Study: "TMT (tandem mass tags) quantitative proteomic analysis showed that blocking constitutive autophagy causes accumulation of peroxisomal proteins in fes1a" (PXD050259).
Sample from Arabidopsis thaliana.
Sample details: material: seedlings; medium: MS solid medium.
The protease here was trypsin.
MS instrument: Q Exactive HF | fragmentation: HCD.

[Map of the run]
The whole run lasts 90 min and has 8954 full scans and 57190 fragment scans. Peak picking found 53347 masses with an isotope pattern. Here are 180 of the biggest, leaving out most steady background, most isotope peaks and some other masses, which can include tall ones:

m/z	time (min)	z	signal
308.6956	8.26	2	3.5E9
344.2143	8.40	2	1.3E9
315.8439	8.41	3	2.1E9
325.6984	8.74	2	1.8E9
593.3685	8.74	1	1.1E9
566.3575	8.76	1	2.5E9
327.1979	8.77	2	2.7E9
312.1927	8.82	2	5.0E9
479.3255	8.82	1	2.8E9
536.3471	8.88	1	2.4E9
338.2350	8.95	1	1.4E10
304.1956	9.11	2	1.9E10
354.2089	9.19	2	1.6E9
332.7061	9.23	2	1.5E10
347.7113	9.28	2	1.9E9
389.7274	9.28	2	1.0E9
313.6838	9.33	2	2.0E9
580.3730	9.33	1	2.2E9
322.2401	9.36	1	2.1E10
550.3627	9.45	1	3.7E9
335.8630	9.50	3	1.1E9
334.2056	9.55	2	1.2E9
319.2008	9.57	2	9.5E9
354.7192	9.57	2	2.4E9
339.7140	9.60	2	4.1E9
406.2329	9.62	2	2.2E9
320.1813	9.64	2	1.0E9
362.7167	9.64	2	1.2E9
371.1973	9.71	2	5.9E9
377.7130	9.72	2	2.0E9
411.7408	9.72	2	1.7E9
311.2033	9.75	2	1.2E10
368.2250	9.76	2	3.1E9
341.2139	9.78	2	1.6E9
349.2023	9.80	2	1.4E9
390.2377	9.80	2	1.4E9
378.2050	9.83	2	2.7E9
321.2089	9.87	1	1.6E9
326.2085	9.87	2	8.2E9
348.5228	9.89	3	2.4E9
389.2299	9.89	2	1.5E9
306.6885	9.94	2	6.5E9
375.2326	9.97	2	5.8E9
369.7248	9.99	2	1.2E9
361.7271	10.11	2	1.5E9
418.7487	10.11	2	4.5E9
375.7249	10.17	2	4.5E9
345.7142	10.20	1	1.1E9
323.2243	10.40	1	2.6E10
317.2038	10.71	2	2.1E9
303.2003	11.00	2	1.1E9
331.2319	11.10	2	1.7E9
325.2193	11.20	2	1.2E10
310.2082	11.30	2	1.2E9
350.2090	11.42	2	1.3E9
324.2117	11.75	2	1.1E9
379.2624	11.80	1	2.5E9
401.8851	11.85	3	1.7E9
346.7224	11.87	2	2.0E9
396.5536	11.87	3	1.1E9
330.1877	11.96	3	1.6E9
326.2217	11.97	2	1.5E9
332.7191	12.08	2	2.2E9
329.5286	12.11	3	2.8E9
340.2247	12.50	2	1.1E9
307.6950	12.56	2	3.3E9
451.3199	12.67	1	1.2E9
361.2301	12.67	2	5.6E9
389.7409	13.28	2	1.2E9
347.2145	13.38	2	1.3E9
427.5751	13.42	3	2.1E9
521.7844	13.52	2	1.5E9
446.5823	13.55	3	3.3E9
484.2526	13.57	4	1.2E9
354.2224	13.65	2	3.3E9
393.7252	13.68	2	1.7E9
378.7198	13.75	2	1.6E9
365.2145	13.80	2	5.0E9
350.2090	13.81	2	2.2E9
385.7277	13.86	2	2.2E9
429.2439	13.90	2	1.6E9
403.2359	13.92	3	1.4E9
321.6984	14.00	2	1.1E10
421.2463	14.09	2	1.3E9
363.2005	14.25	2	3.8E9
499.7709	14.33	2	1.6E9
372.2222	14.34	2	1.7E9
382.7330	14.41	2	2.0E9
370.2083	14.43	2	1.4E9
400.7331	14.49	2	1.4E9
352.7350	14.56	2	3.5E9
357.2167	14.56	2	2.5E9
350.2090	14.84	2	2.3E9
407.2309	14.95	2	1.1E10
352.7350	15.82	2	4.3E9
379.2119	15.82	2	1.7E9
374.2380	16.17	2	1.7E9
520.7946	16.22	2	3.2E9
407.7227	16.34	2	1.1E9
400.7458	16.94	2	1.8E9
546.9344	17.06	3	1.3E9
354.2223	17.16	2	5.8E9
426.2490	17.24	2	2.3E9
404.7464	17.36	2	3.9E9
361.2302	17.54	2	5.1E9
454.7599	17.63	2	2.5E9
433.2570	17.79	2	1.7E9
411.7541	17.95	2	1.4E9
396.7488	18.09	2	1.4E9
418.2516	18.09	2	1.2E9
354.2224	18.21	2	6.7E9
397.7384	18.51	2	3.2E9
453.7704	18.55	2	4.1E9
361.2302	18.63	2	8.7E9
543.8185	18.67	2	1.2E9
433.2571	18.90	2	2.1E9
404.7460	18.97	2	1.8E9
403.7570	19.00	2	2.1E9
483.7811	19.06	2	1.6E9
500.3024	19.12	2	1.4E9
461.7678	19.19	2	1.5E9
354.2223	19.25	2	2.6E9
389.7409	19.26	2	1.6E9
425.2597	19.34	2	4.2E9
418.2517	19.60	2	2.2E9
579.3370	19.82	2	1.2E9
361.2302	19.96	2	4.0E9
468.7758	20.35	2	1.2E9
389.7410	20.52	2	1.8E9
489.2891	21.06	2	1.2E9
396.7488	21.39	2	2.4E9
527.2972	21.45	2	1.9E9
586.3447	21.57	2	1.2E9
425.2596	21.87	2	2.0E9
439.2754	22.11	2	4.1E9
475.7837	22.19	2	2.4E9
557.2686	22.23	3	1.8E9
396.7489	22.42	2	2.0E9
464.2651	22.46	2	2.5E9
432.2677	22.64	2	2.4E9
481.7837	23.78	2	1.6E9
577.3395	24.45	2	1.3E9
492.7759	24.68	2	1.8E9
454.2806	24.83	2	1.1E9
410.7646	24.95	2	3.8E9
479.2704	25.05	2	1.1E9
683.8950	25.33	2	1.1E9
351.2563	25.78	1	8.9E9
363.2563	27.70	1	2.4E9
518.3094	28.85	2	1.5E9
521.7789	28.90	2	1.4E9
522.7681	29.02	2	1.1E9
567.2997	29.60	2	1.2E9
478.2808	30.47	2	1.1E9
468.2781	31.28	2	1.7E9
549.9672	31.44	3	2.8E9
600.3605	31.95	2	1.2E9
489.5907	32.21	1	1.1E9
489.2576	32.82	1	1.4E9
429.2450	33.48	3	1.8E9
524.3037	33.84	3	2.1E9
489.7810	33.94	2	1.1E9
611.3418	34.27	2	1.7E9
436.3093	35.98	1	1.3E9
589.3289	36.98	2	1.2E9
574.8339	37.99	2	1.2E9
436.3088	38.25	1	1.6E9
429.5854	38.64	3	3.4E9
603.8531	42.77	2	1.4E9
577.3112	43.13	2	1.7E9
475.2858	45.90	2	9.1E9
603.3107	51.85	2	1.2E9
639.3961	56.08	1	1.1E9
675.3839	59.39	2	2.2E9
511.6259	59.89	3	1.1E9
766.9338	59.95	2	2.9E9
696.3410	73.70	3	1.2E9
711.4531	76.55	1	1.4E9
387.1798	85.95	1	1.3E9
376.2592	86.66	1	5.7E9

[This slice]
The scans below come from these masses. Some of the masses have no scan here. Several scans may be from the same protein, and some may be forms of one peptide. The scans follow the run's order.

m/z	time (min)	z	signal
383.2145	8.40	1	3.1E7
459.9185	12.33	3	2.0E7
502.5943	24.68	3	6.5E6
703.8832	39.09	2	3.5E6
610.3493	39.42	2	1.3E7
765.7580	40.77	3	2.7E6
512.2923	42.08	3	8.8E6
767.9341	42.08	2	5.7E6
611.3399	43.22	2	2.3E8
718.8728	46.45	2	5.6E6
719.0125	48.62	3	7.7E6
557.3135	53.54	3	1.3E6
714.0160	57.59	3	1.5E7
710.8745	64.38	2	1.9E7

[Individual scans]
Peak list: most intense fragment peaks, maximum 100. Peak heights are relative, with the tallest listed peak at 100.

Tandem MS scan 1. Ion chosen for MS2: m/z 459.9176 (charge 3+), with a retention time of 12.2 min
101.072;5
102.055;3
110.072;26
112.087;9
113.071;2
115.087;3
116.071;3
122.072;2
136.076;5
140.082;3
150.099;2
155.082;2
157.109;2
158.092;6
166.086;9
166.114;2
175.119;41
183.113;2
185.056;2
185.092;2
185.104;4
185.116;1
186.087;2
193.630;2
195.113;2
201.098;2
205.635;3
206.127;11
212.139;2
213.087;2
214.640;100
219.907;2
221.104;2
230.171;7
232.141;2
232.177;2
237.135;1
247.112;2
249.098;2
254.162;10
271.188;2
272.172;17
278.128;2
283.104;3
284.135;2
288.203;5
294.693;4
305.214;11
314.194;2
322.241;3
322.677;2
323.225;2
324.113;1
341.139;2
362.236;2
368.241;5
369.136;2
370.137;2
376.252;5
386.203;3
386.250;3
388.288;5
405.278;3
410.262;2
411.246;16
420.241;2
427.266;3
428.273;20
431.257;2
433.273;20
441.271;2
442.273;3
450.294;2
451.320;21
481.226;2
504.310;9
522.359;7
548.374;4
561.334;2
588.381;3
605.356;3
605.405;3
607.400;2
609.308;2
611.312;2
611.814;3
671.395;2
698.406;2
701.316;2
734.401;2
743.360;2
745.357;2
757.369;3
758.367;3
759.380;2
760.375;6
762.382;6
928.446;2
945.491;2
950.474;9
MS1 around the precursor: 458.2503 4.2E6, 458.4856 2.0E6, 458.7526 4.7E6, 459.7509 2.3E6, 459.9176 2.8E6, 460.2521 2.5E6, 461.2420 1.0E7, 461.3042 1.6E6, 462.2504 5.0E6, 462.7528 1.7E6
Leading candidate: [+304.2071]-QATETDPRR
Certainty: 99%
Alternative assignments: n/a
From: Imidazoleglycerol-phosphate dehydratase 1, chloroplastic (HISN5A, P34047)
Peak labels: 101.072 -> Q immonium, 102.055 -> E immonium, 112.087 -> R-NH3 immonium, 157.109 -> y1-H2O, 158.092 -> y1-NH3, 166.114 -> y2++, 175.119 -> y1, 185.092 -> int. DP-CO, 206.127 -> y3-NH3++, 213.087 -> int. DP, 214.640 -> y3++, 254.162 -> int. PR, 305.214 -> whole tag, 314.194 -> y2-NH3, 322.677 -> y5++, 405.278 -> a1, 410.262 -> y3-H2O, 411.246 -> y3-NH3, 428.273 -> y3, 433.273 -> b1, 504.310 -> b2, 605.356 -> b3, 734.401 -> b4, 928.446 -> y8-NH3, 950.474 -> b6

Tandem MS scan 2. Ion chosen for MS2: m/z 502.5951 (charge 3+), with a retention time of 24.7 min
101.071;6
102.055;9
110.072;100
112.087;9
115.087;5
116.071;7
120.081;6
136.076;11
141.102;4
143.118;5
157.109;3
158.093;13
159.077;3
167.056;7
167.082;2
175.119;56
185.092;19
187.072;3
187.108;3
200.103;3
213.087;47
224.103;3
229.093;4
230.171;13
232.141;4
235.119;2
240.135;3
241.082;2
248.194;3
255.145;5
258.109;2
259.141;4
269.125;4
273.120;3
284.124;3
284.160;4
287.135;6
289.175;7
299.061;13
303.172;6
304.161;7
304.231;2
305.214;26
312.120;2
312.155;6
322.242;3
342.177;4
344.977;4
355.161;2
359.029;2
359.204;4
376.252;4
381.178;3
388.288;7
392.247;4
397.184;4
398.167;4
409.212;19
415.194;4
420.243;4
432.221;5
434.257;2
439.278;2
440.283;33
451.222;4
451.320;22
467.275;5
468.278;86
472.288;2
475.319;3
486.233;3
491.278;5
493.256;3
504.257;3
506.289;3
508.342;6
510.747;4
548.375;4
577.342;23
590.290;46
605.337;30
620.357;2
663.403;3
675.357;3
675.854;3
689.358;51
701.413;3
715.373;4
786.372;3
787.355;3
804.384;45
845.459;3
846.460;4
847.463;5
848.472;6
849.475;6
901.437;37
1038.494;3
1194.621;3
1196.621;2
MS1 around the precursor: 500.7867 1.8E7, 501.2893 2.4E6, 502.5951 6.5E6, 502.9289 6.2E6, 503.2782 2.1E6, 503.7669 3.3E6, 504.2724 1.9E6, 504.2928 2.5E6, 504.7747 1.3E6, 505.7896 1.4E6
Leading candidate: [+304.2071]-YHPDVSAQER
Certainty: 99%
Alternative assignments: n/a
From: Nuclear pore complex protein NUP93B (NUP93B, F4J284)
Peak labels: 101.071 -> Q immonium, 102.055 -> E immonium, 110.072 -> H immonium, 112.087 -> R-NH3 immonium, 136.076 -> Y immonium, 157.109 -> y1-H2O, 158.093 -> y1-NH3, 159.077 -> int. SA, 175.119 -> y1, 185.092 -> int. PD-CO, 187.108 -> int. VS, 200.103 -> int. AQ, 213.087 -> int. PD, 235.119 -> int. HP, 258.109 -> int. QE, 287.135 -> y2-NH3, 303.172 -> b2++, 304.161 -> y2, 305.214 -> whole tag, 312.155 -> int. PDV, 409.212 -> b4++, 415.194 -> y3-NH3, 432.221 -> y3, 440.283 -> a1, 451.222 -> y8++, 468.278 -> b1, 486.233 -> y4-NH3, 493.256 -> b6-H2O++, 510.747 -> y9-H2O++, 577.342 -> a2, 590.290 -> y5, 605.337 -> b2, 689.358 -> y6, 786.372 -> y7-H2O, 787.355 -> y7-NH3, 804.384 -> y7, 901.437 -> y8, 1038.494 -> y9

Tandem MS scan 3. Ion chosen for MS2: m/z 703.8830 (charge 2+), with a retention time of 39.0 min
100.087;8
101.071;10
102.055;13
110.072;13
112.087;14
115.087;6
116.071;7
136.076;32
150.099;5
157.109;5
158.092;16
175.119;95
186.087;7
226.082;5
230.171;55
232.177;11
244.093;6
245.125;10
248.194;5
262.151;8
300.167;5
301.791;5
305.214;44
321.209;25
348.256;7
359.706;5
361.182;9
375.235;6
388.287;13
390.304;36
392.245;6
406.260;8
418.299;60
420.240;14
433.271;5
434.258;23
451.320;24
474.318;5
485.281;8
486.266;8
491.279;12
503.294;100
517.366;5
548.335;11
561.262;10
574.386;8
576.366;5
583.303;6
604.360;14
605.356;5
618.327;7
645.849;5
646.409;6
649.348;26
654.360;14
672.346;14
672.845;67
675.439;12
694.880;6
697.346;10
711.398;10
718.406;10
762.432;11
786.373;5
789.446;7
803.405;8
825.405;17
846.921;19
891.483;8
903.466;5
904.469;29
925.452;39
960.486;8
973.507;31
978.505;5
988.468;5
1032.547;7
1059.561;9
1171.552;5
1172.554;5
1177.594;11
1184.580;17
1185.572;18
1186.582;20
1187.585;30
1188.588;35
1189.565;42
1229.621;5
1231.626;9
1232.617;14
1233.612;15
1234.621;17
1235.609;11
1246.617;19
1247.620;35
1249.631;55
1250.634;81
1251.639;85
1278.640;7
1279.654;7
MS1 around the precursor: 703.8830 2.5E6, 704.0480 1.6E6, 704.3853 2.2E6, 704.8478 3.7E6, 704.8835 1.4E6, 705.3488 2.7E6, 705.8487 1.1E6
Leading candidate: [+304.2071]-EGINADQLSR
Certainty: 99%
Alternative assignments: n/a
From: Nuclear pore complex protein NUP93B (NUP93B, F4J284)
Peak labels: 101.071 -> Q immonium, 102.055 -> E immonium, 112.087 -> R-NH3 immonium, 157.109 -> y1-H2O, 158.092 -> y1-NH3, 175.119 -> y1, 245.125 -> y2-NH3, 262.151 -> y2, 305.214 -> whole tag, 375.235 -> y3, 406.260 -> a1, 434.258 -> b1, 485.281 -> y4-H2O, 486.266 -> y4-NH3, 491.279 -> b2, 503.294 -> y4, 576.366 -> a3, 604.360 -> b3, 618.327 -> y5, 694.880 -> precursor-H2O++, 718.406 -> b4, 786.373 -> y7-NH3, 789.446 -> b5, 803.405 -> y7, 904.469 -> b6, 973.507 -> y9

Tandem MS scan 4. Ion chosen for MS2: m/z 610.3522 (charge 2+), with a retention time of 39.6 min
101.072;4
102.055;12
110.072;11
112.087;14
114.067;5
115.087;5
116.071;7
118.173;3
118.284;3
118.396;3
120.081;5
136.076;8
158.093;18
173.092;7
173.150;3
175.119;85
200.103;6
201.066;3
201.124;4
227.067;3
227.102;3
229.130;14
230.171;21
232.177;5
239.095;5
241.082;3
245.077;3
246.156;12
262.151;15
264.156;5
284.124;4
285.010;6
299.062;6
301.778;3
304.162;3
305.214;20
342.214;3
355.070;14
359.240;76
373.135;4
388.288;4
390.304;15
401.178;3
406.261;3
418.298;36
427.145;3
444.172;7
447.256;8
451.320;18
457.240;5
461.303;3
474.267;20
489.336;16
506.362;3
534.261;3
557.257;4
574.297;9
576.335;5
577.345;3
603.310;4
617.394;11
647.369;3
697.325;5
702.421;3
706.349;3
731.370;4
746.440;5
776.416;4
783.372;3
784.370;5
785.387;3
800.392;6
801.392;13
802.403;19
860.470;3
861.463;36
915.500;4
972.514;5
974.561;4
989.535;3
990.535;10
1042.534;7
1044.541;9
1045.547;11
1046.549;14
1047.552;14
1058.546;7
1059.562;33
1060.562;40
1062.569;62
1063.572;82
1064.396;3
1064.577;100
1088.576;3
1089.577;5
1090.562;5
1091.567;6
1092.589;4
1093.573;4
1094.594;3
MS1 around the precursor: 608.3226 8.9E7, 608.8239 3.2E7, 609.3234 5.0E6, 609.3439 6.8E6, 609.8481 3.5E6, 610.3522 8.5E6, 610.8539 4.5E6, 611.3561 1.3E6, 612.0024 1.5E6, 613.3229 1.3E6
Leading candidate: [+304.2071]-LAQEDIAR
Certainty: 99%
Alternative assignments: n/a
From: Uncharacterized protein T21H19_130 (T21H19_130, Q9LF07)
Peak labels: 101.072 -> Q immonium, 102.055 -> E immonium, 112.087 -> R-NH3 immonium, 158.093 -> y1-NH3, 175.119 -> y1, 229.130 -> y2-NH3, 246.156 -> y2, 305.214 -> whole tag, 342.214 -> y3-NH3, 359.240 -> y3, 373.135 -> int. QED, 390.304 -> a1, 418.298 -> b1, 444.172 -> int. AQED, 457.240 -> y4-NH3, 474.267 -> y4, 489.336 -> b2, 603.310 -> y5, 617.394 -> b3, 731.370 -> y6, 746.440 -> b4, 785.387 -> y7-NH3, 802.403 -> y7, 861.463 -> b5

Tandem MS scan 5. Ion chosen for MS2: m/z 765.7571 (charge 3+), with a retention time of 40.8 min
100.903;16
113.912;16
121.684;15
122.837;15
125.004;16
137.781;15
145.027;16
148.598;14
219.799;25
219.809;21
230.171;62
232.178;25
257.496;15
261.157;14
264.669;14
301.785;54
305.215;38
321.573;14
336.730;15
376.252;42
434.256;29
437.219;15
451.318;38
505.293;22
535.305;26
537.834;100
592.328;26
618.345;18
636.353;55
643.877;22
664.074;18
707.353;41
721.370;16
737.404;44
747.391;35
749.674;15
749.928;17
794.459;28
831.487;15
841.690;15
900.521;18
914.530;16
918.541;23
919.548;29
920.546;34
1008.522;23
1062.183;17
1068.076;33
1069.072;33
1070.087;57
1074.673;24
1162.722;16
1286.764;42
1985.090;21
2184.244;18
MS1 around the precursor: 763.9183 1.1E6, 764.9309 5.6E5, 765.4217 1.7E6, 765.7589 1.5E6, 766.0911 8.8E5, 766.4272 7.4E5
Leading candidate: [+304.2071]-AESDTTVPDAPVRAEK[+304.2071] as its M+1 isotope
Certainty: 85%
Alternative assignments: n/a
From: Uncharacterized protein AT4g35360 (F23E12.80, O65492)
Peak labels: 305.215 -> whole tag, 376.252 -> b1, 451.318 -> y1, 505.293 -> b2, 537.834 -> y7++, 592.328 -> b3, 636.353 -> int. PDAPVR, 643.877 -> y9++, 707.353 -> b4, 794.459 -> y12++, 1008.522 -> b7, 1074.673 -> y7, 1286.764 -> y9

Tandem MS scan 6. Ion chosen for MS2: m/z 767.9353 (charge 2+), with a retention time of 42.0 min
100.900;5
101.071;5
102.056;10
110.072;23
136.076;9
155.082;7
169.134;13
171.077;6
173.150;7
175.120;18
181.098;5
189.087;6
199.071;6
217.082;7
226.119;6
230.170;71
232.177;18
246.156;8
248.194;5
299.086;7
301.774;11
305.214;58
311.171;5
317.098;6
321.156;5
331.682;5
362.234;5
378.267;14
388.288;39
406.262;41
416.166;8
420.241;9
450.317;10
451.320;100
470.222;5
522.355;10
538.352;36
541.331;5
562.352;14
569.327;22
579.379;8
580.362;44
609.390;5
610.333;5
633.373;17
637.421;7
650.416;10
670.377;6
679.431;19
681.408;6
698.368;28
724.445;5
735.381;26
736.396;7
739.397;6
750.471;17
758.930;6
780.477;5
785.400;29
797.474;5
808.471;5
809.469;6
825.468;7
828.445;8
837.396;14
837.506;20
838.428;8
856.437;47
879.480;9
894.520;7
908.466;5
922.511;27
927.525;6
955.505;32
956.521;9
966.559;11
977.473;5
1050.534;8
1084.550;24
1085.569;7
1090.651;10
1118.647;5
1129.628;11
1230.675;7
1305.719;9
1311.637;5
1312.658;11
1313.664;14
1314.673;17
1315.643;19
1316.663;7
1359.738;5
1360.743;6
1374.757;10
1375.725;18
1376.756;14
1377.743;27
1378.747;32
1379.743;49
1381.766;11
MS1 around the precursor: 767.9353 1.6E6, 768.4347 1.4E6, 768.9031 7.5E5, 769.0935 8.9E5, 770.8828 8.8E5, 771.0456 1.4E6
Leading candidate: [+304.2071]-TYESAVEK[+304.2071]
Certainty: 99%
Alternative assignments: n/a
From: Fasciclin-like arabinogalactan protein 8 (FLA8, O22126)
Peak labels: 102.056 -> E immonium, 136.076 -> Y immonium, 305.214 -> whole tag, 378.267 -> a1, 406.262 -> b1, 451.320 -> y1, 541.331 -> a2, 562.352 -> y2-H2O, 569.327 -> b2, 580.362 -> y2, 670.377 -> a3, 679.431 -> y3, 698.368 -> b3, 750.471 -> y4, 758.930 -> precursor-H2O++, 785.400 -> b4, 828.445 -> a5, 837.506 -> y5, 838.428 -> b5-H2O, 856.437 -> b5, 955.505 -> b6, 1084.550 -> b7

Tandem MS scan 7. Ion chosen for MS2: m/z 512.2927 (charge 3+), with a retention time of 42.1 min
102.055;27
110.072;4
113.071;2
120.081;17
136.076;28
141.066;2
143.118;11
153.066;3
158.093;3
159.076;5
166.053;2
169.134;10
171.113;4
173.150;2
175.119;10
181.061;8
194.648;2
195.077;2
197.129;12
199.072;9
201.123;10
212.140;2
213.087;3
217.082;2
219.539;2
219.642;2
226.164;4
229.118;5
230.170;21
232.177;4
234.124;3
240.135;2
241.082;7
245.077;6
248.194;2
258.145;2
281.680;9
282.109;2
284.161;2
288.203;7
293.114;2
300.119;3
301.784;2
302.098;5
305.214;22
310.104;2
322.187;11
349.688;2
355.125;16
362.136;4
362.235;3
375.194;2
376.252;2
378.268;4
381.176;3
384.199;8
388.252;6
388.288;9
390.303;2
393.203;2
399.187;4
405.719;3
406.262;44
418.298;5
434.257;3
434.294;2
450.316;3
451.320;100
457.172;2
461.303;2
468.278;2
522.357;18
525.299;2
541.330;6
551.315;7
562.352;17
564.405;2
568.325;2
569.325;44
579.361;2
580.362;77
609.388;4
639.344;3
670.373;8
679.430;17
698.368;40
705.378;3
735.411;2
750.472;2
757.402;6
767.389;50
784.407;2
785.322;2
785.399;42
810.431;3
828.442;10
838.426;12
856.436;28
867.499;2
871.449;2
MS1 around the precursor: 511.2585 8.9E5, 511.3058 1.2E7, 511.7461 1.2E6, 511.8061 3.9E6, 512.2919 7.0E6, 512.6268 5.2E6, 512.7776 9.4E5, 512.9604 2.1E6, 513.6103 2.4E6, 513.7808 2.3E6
Same neutral mass as scan 6, in a different charge state and at about the same time. Recurring here: that scan's b2, b3, b4, b5, y1, y2, y3 and y4.
Leading candidate: [+304.2071]-TYESAVEK[+304.2071]
Certainty: 99%
Alternative assignments: n/a
From: Fasciclin-like arabinogalactan protein 8 (FLA8, O22126)
Peak labels: 102.055 -> E immonium, 136.076 -> Y immonium, 141.066 -> int. SA-H2O, 143.118 -> int. AV-CO, 159.076 -> int. SA, 171.113 -> int. AV, 199.072 -> int. ES-H2O, 201.123 -> int. VE-CO, 217.082 -> int. ES, 226.164 -> y1++, 229.118 -> int. VE, 240.135 -> int. SAV-H2O, 258.145 -> int. SAV, 281.680 -> y2-H2O++, 293.114 -> int. YE, 305.214 -> whole tag, 378.268 -> a1, 406.262 -> b1, 434.294 -> y1-NH3, 451.320 -> y1, 541.330 -> a2, 551.315 -> b2-H2O, 562.352 -> y2-H2O, 569.325 -> b2, 580.362 -> y2, 670.373 -> a3, 679.430 -> y3, 698.368 -> b3, 750.472 -> y4, 757.402 -> a4, 767.389 -> b4-H2O, 785.399 -> b4, 828.442 -> a5, 838.426 -> b5-H2O, 856.436 -> b5

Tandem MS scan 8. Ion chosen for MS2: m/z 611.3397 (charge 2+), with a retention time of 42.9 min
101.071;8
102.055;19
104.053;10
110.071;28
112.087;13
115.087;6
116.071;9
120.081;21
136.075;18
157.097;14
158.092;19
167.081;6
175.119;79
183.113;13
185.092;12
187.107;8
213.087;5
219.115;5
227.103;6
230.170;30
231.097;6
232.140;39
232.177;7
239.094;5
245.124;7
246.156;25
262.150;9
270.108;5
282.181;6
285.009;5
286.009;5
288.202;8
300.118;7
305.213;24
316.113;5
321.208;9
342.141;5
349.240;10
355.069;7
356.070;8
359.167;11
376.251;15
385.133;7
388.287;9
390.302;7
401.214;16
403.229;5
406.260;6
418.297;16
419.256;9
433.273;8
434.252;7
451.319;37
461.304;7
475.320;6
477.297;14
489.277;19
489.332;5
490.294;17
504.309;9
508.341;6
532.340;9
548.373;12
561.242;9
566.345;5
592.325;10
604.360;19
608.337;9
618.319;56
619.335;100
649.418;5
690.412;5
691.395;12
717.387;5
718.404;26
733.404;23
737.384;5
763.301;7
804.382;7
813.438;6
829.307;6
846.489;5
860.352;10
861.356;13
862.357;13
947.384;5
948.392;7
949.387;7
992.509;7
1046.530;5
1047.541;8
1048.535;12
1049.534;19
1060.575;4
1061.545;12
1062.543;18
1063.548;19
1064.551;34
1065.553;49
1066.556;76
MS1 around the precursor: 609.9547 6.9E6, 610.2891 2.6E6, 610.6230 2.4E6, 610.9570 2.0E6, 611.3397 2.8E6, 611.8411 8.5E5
Leading candidate: [+304.2071]-LADEINSR
Certainty: 99%
Alternative assignments: n/a
From: Fasciclin-like arabinogalactan protein 8 (FLA8, O22126) (or a close relative)
Peak labels: 102.055 -> E immonium, 112.087 -> R-NH3 immonium, 158.092 -> y1-NH3, 175.119 -> y1, 245.124 -> y2-NH3, 262.150 -> y2, 305.213 -> whole tag, 359.167 -> y3-NH3, 390.302 -> a1, 418.297 -> b1, 489.277 -> y4, 489.332 -> b2, 604.360 -> b3, 618.319 -> y5, 733.404 -> b4, 804.382 -> y7, 846.489 -> b5

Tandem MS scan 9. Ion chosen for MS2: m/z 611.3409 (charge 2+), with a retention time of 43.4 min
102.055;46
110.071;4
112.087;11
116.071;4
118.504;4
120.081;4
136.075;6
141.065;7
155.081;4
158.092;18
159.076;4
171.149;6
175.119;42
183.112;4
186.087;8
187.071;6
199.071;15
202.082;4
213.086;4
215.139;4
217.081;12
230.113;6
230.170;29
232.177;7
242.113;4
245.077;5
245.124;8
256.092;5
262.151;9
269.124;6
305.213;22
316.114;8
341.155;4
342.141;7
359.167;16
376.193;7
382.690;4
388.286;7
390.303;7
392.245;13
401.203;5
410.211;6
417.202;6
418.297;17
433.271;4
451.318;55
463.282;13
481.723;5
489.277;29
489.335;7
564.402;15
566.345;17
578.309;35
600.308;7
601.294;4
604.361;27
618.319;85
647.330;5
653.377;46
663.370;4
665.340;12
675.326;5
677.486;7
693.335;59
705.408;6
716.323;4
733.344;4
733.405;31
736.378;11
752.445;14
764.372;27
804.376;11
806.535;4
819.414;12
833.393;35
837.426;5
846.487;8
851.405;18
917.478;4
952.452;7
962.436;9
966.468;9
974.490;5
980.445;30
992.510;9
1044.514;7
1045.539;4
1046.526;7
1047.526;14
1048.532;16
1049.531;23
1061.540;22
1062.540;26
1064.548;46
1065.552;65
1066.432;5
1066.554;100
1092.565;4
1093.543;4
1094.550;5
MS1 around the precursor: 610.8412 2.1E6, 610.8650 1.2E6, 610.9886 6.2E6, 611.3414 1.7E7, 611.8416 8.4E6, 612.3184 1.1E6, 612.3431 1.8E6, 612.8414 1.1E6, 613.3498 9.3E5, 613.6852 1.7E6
The same precursor as scan 8. Recurring here: that scan's b3, b4, b5, y1, y2, y4, y5 and y7.
Leading candidate: [+304.2071]-LADEINSR
Certainty: 99%
Alternative assignments: n/a
From: Fasciclin-like arabinogalactan protein 8 (FLA8, O22126) (or a close relative)
Peak labels: 102.055 -> E immonium, 112.087 -> R-NH3 immonium, 158.092 -> y1-NH3, 175.119 -> y1, 245.124 -> y2-NH3, 262.151 -> y2, 305.213 -> whole tag, 316.114 -> int. ADE, 359.167 -> y3-NH3, 376.193 -> y3, 390.303 -> a1, 418.297 -> b1, 489.277 -> y4, 489.335 -> b2, 600.308 -> y5-H2O, 601.294 -> y5-NH3, 604.361 -> b3, 618.319 -> y5, 705.408 -> a4, 716.323 -> y6-NH3, 733.344 -> y6, 733.405 -> b4, 804.376 -> y7, 846.487 -> b5
Looks chimeric with: [+304.2071]-SADDASEVVSDK[+304.2071] [z=3] - 451.318 -> y1, 463.282 -> b2, 566.345 -> y2, 578.309 -> b3, 653.377 -> y3, 693.335 -> b4, 752.445 -> y4, 764.372 -> b5, 851.405 -> b6, 980.445 -> b7

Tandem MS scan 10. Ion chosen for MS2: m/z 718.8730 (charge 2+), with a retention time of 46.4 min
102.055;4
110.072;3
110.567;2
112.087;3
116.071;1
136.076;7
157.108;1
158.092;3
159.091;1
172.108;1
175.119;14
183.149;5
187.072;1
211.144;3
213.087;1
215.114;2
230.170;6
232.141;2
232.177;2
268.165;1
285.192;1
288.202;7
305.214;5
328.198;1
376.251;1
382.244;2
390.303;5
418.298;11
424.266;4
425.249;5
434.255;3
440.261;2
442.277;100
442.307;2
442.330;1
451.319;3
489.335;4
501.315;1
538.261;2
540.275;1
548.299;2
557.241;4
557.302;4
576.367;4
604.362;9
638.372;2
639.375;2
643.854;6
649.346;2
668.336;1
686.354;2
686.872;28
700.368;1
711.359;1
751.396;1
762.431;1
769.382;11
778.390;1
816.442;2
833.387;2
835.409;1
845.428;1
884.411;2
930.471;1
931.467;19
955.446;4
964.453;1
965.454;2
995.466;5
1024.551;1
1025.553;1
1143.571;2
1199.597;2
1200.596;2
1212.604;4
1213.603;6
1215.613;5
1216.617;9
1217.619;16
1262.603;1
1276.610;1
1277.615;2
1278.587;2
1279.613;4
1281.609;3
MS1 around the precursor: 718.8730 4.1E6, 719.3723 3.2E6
Leading candidate: [+304.2071]-LADM[+15.9949]EDPIGR
Certainty: 99%
Alternative assignments: n/a
From: Delta-1-pyrroline-5-carboxylate synthase A (P5CSA, P54887)
Peak labels: 102.055 -> E immonium, 112.087 -> R-NH3 immonium, 157.108 -> y1-H2O, 158.092 -> y1-NH3, 175.119 -> y1, 183.149 -> int. PI-CO, 187.072 -> int. AD, 211.144 -> int. PI, 213.087 -> int. DP, 215.114 -> y2-NH3, 232.141 -> y2, 268.165 -> int. PIG, 305.214 -> whole tag, 328.198 -> y3-NH3, 390.303 -> a1, 418.298 -> b1, 424.266 -> y4-H2O, 425.249 -> y4-NH3, 442.277 -> y4, 489.335 -> b2, 540.275 -> y5-NH3, 557.302 -> y5, 576.367 -> a3, 604.362 -> b3, 668.336 -> y6-H2O, 686.872 -> precursor-CH4SO++, 751.396 -> b4, 769.382 -> y7-CH4SO, 816.442 -> b5-CH4SO, 833.387 -> y7, 884.411 -> y8-CH4SO, 931.467 -> b6-CH4SO, 955.446 -> y9-CH4SO, 995.466 -> b6

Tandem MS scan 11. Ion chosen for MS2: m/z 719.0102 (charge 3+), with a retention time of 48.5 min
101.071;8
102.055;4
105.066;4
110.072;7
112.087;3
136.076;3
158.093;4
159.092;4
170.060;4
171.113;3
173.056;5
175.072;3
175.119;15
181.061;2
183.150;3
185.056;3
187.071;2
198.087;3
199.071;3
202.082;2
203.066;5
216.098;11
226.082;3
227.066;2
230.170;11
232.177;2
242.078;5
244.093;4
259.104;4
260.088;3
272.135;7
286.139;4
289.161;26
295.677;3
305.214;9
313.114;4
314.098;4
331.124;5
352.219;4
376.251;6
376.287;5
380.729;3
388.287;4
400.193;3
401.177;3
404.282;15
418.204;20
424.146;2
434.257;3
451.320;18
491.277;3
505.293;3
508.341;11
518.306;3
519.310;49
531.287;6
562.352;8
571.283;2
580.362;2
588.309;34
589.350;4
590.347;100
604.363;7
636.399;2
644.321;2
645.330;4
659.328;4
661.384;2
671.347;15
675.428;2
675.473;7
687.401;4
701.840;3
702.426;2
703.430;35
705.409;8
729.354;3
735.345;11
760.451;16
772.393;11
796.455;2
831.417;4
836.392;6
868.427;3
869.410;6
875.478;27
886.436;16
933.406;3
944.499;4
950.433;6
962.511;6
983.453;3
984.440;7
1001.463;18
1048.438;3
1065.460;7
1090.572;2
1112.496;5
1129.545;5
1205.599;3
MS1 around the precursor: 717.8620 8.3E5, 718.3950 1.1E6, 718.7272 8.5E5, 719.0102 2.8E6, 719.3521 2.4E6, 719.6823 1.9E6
Leading candidate: [+304.2071]-VDALGDSQDNTM[+15.9949]GLENR
Certainty: 99%
Alternative assignments: n/a
From: Probable nucleolar protein 5-2 (NOP5-2, Q9MAB3)
Peak labels: 101.071 -> Q immonium, 102.055 -> E immonium, 112.087 -> R-NH3 immonium, 158.093 -> y1-NH3, 171.113 -> int. LG, 173.056 -> int. GD, 175.072 -> int. DS-CO, 175.119 -> y1, 185.056 -> int. DS-H2O, 187.071 -> int. DA, 198.087 -> int. SQ-H2O, 203.066 -> int. DS, 216.098 -> int. SQ, 242.078 -> int. GDS-H2O, 244.093 -> int. QD, 260.088 -> int. GDS, 272.135 -> y2-NH3, 286.139 -> int. LGD, 289.161 -> y2, 305.214 -> whole tag, 313.114 -> int. DSQ-H2O, 331.124 -> int. DSQ, 376.287 -> a1, 400.193 -> y3-H2O, 401.177 -> y3-NH3, 404.282 -> b1, 418.204 -> y3, 519.310 -> b2, 531.287 -> y4, 562.352 -> a3, 571.283 -> y5-NH3, 588.309 -> y5, 590.347 -> b3, 671.347 -> y6-CH4SO, 703.430 -> b4, 735.345 -> y6, 760.451 -> b5, 772.393 -> y7-CH4SO, 836.392 -> y7, 875.478 -> b6, 886.436 -> y8-CH4SO, 933.406 -> y8-NH3, 944.499 -> b7-H2O, 950.433 -> y8, 962.511 -> b7, 1001.463 -> y9-CH4SO, 1048.438 -> y9-NH3, 1065.460 -> y9, 1090.572 -> b8, 1205.599 -> b9

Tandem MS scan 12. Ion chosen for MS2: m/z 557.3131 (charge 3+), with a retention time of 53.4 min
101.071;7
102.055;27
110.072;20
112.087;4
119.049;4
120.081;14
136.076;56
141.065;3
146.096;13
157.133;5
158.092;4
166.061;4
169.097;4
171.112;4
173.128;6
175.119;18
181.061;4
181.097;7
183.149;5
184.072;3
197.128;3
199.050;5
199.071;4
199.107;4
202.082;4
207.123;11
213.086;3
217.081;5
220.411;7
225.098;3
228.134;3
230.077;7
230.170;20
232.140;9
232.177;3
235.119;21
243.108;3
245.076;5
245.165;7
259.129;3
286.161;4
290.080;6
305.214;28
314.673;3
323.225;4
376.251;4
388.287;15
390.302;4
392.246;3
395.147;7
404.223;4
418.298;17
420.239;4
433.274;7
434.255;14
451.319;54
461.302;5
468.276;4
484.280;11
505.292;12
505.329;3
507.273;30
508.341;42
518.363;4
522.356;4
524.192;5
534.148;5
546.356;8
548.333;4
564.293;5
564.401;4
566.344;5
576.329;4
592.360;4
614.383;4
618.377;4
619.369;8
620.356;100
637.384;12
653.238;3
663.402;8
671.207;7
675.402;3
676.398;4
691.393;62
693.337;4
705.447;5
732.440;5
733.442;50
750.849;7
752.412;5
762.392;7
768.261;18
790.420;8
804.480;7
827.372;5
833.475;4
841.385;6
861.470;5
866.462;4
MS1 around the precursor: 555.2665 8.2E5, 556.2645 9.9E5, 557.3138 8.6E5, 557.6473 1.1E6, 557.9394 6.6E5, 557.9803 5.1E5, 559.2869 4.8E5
Leading candidate: [+304.2071]-LSDAINDEGK[+304.2071]
Certainty: 99%
Alternative assignments: n/a
From: Uncharacterized protein AT4g35360 (F23E12.80, O65492)
Peak labels: 102.055 -> E immonium, 305.214 -> whole tag, 390.302 -> a1, 418.298 -> b1, 451.319 -> y1, 505.329 -> b2, 508.341 -> y2, 592.360 -> a3, 619.369 -> y3-H2O, 620.356 -> b3, 637.384 -> y3, 663.402 -> a4, 691.393 -> b4, 752.412 -> y4, 804.480 -> b5

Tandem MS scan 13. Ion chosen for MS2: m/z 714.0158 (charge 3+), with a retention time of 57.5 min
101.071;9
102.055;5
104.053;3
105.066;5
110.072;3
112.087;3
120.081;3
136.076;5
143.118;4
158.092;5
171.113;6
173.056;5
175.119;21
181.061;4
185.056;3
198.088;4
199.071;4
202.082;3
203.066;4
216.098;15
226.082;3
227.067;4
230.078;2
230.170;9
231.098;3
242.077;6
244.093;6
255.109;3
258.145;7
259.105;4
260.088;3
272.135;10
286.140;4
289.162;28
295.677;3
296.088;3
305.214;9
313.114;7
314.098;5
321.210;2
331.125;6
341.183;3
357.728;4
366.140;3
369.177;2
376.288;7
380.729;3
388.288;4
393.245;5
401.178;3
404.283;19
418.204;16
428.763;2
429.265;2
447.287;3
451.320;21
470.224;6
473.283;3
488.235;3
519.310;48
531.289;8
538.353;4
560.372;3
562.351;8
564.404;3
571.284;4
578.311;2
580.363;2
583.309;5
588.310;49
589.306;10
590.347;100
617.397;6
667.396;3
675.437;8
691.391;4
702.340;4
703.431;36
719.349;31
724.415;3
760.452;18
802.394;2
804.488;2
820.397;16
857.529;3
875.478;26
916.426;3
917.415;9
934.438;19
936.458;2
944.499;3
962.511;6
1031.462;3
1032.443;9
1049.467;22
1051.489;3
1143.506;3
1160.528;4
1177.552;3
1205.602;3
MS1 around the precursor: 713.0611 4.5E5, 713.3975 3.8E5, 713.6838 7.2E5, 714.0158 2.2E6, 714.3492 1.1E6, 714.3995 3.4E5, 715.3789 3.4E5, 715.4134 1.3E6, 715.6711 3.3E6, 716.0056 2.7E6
Leading candidate: [+304.2071]-VDALGDSQDNTMGLENR as its M+1 isotope
Certainty: 99%
Alternative assignments: n/a
From: Probable nucleolar protein 5-2 (NOP5-2, Q9MAB3)
Peak labels: 101.071 -> Q immonium, 102.055 -> E immonium, 104.053 -> M immonium, 112.087 -> R-NH3 immonium, 143.118 -> int. LG-CO, 158.092 -> y1-NH3, 171.113 -> int. LG, 173.056 -> int. GD, 175.119 -> y1, 185.056 -> int. DS-H2O, 198.088 -> int. SQ-H2O, 202.082 -> int. DN-CO, 203.066 -> int. DS, 216.098 -> int. SQ, 230.078 -> int. DN, 242.077 -> int. GDS-H2O, 244.093 -> int. QD, 260.088 -> int. GDS, 272.135 -> y2-NH3, 286.140 -> int. LGD, 289.162 -> y2, 305.214 -> whole tag, 313.114 -> int. DSQ-H2O, 331.125 -> int. DSQ, 376.288 -> a1, 401.178 -> y3-NH3, 404.283 -> b1, 418.204 -> y3, 519.310 -> b2, 531.289 -> y4, 562.351 -> a3, 571.284 -> y5-NH3, 588.310 -> y5, 590.347 -> b3, 675.437 -> a4, 703.431 -> b4, 719.349 -> y6, 760.452 -> b5, 802.394 -> y7-H2O, 820.397 -> y7, 875.478 -> b6, 916.426 -> y8-H2O, 917.415 -> y8-NH3, 934.438 -> y8, 944.499 -> b7-H2O, 962.511 -> b7, 1031.462 -> y9-H2O, 1032.443 -> y9-NH3, 1049.467 -> y9, 1205.602 -> b9

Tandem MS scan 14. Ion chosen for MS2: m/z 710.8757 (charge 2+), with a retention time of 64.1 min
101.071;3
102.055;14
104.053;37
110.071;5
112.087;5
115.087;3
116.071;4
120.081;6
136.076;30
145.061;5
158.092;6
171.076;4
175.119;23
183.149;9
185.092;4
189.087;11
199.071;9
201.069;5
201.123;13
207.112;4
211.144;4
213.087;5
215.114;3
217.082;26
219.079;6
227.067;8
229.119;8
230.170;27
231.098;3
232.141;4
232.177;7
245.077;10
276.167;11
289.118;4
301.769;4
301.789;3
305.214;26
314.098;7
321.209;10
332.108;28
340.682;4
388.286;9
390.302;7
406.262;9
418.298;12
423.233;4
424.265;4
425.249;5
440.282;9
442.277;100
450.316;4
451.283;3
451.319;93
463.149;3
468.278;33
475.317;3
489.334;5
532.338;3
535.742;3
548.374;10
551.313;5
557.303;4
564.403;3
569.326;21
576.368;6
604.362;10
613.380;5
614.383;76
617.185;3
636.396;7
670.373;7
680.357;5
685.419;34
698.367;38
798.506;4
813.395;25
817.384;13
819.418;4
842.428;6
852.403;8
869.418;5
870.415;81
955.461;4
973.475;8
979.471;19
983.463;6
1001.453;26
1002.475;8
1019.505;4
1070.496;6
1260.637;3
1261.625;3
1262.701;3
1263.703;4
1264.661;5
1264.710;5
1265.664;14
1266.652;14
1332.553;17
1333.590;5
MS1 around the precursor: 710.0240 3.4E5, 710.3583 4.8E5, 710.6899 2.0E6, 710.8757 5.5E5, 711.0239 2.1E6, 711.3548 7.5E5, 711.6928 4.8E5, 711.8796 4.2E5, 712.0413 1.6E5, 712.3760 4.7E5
Relative to scan 10, the neutral mass is about 15.99 Da lighter. Shared peaks include scan 10's b1, b2, b3, y1, y2, y4 and y5. Shifted by that mass: that scan's b6 to 979.471, y7 to 817.384.
Leading candidate: [+304.2071]-LADMEDPIGR
Certainty: 99%
Alternative assignments: n/a
From: Delta-1-pyrroline-5-carboxylate synthase A (P5CSA, P54887)
Peak labels: 102.055 -> E immonium, 104.053 -> M immonium, 112.087 -> R-NH3 immonium, 158.092 -> y1-NH3, 175.119 -> y1, 215.114 -> y2-NH3, 232.141 -> y2, 305.214 -> whole tag, 390.302 -> a1, 418.298 -> b1, 424.265 -> y4-H2O, 425.249 -> y4-NH3, 442.277 -> y4, 489.334 -> b2, 557.303 -> y5, 576.368 -> a3, 604.362 -> b3, 817.384 -> y7, 979.471 -> b6

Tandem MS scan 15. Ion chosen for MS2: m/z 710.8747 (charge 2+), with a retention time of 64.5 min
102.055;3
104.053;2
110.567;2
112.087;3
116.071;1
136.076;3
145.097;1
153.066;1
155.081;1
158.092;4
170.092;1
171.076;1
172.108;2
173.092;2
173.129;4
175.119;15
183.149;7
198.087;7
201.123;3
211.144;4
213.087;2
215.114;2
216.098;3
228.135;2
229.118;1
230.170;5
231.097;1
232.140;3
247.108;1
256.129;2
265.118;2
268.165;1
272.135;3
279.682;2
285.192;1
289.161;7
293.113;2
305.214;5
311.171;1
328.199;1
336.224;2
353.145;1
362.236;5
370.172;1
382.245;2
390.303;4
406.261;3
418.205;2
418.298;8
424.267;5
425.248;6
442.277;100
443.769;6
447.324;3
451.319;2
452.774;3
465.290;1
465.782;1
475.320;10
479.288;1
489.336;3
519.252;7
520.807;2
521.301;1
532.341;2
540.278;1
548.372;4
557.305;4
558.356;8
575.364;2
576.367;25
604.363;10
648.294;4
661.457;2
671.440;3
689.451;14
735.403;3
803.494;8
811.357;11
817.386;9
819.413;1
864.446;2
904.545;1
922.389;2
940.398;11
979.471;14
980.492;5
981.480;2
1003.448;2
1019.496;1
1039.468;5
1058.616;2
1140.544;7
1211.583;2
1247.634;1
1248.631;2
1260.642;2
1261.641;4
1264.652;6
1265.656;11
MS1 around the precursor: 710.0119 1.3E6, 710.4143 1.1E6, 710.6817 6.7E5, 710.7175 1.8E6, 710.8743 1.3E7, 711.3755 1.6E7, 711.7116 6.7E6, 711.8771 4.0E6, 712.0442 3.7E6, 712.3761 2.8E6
The same precursor as scan 14 and at about the same time. Recurring here: that scan's b2, b3, b6, y1, y2, y4, y5 and y7.
Leading candidate: [+304.2071]-LADMEDPIGR
Certainty: 99%
Alternative assignments: n/a
From: Delta-1-pyrroline-5-carboxylate synthase A (P5CSA, P54887)
Peak labels: 102.055 -> E immonium, 104.053 -> M immonium, 112.087 -> R-NH3 immonium, 158.092 -> y1-NH3, 175.119 -> y1, 183.149 -> int. PI-CO, 211.144 -> int. PI, 213.087 -> int. DP, 215.114 -> y2-NH3, 232.140 -> y2, 268.165 -> int. PIG, 305.214 -> whole tag, 328.199 -> y3-NH3, 390.303 -> a1, 418.298 -> b1, 424.267 -> y4-H2O, 425.248 -> y4-NH3, 442.277 -> y4, 489.336 -> b2, 540.278 -> y5-NH3, 557.305 -> y5, 576.367 -> a3, 604.363 -> b3, 735.403 -> b4, 817.386 -> y7, 864.446 -> b5, 979.471 -> b6, 1003.448 -> y9

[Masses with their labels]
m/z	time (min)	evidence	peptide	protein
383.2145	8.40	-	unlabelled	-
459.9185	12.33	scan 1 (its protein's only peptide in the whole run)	[+304.2071]-QATETDPRR	HISN5A (rests on one peptide)
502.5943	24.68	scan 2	[+304.2071]-YHPDVSAQER	NUP93B
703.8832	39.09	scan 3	[+304.2071]-EGINADQLSR	NUP93B
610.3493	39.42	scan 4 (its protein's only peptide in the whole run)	[+304.2071]-LAQEDIAR	Uncharacterized protein T21H19_130 (Q9LF07) (rests on one peptide)
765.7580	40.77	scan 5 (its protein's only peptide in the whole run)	[+304.2071]-AESDTTVPDAPVRAEK[+304.2071] as its M+1 isotope	F23E12.80 (rests on one peptide)
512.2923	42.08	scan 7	[+304.2071]-TYESAVEK[+304.2071]	FLA8
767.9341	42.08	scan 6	[+304.2071]-TYESAVEK[+304.2071]	FLA8
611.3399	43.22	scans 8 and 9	[+304.2071]-LADEINSR	FLA8 (or a close relative)
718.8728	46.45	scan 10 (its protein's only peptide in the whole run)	[+304.2071]-LADM[+15.9949]EDPIGR	P5CSA (rests on one peptide)
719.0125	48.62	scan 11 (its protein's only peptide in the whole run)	[+304.2071]-VDALGDSQDNTM[+15.9949]GLENR	NOP5-2 (rests on one peptide)
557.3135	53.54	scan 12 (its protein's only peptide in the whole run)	[+304.2071]-LSDAINDEGK[+304.2071]	F23E12.80 (rests on one peptide)
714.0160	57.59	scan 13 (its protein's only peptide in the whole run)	[+304.2071]-VDALGDSQDNTMGLENR as its M+1 isotope	NOP5-2 (rests on one peptide)
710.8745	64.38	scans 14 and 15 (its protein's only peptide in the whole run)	[+304.2071]-LADMEDPIGR	P5CSA (rests on one peptide)

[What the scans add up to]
- Scans 2 and 3: 2 peptides of Nuclear pore complex protein NUP93B (NUP93B, F4J284). These scans cover residues 70-79 and 733-742 of its 860 residues.
- Scans 5 and 12: 2 peptides of Uncharacterized protein AT4g35360 (F23E12.80, O65492). These scans cover residues 54-69 and 143-152 of its 370 residues.
- Scans 6, 7, 8 and 9: 2 peptides of Fasciclin-like arabinogalactan protein 8 (FLA8, O22126). These scans cover residues 50-57 and 214-221 of its 420 residues. 1 of the peptides could also come from a close relative.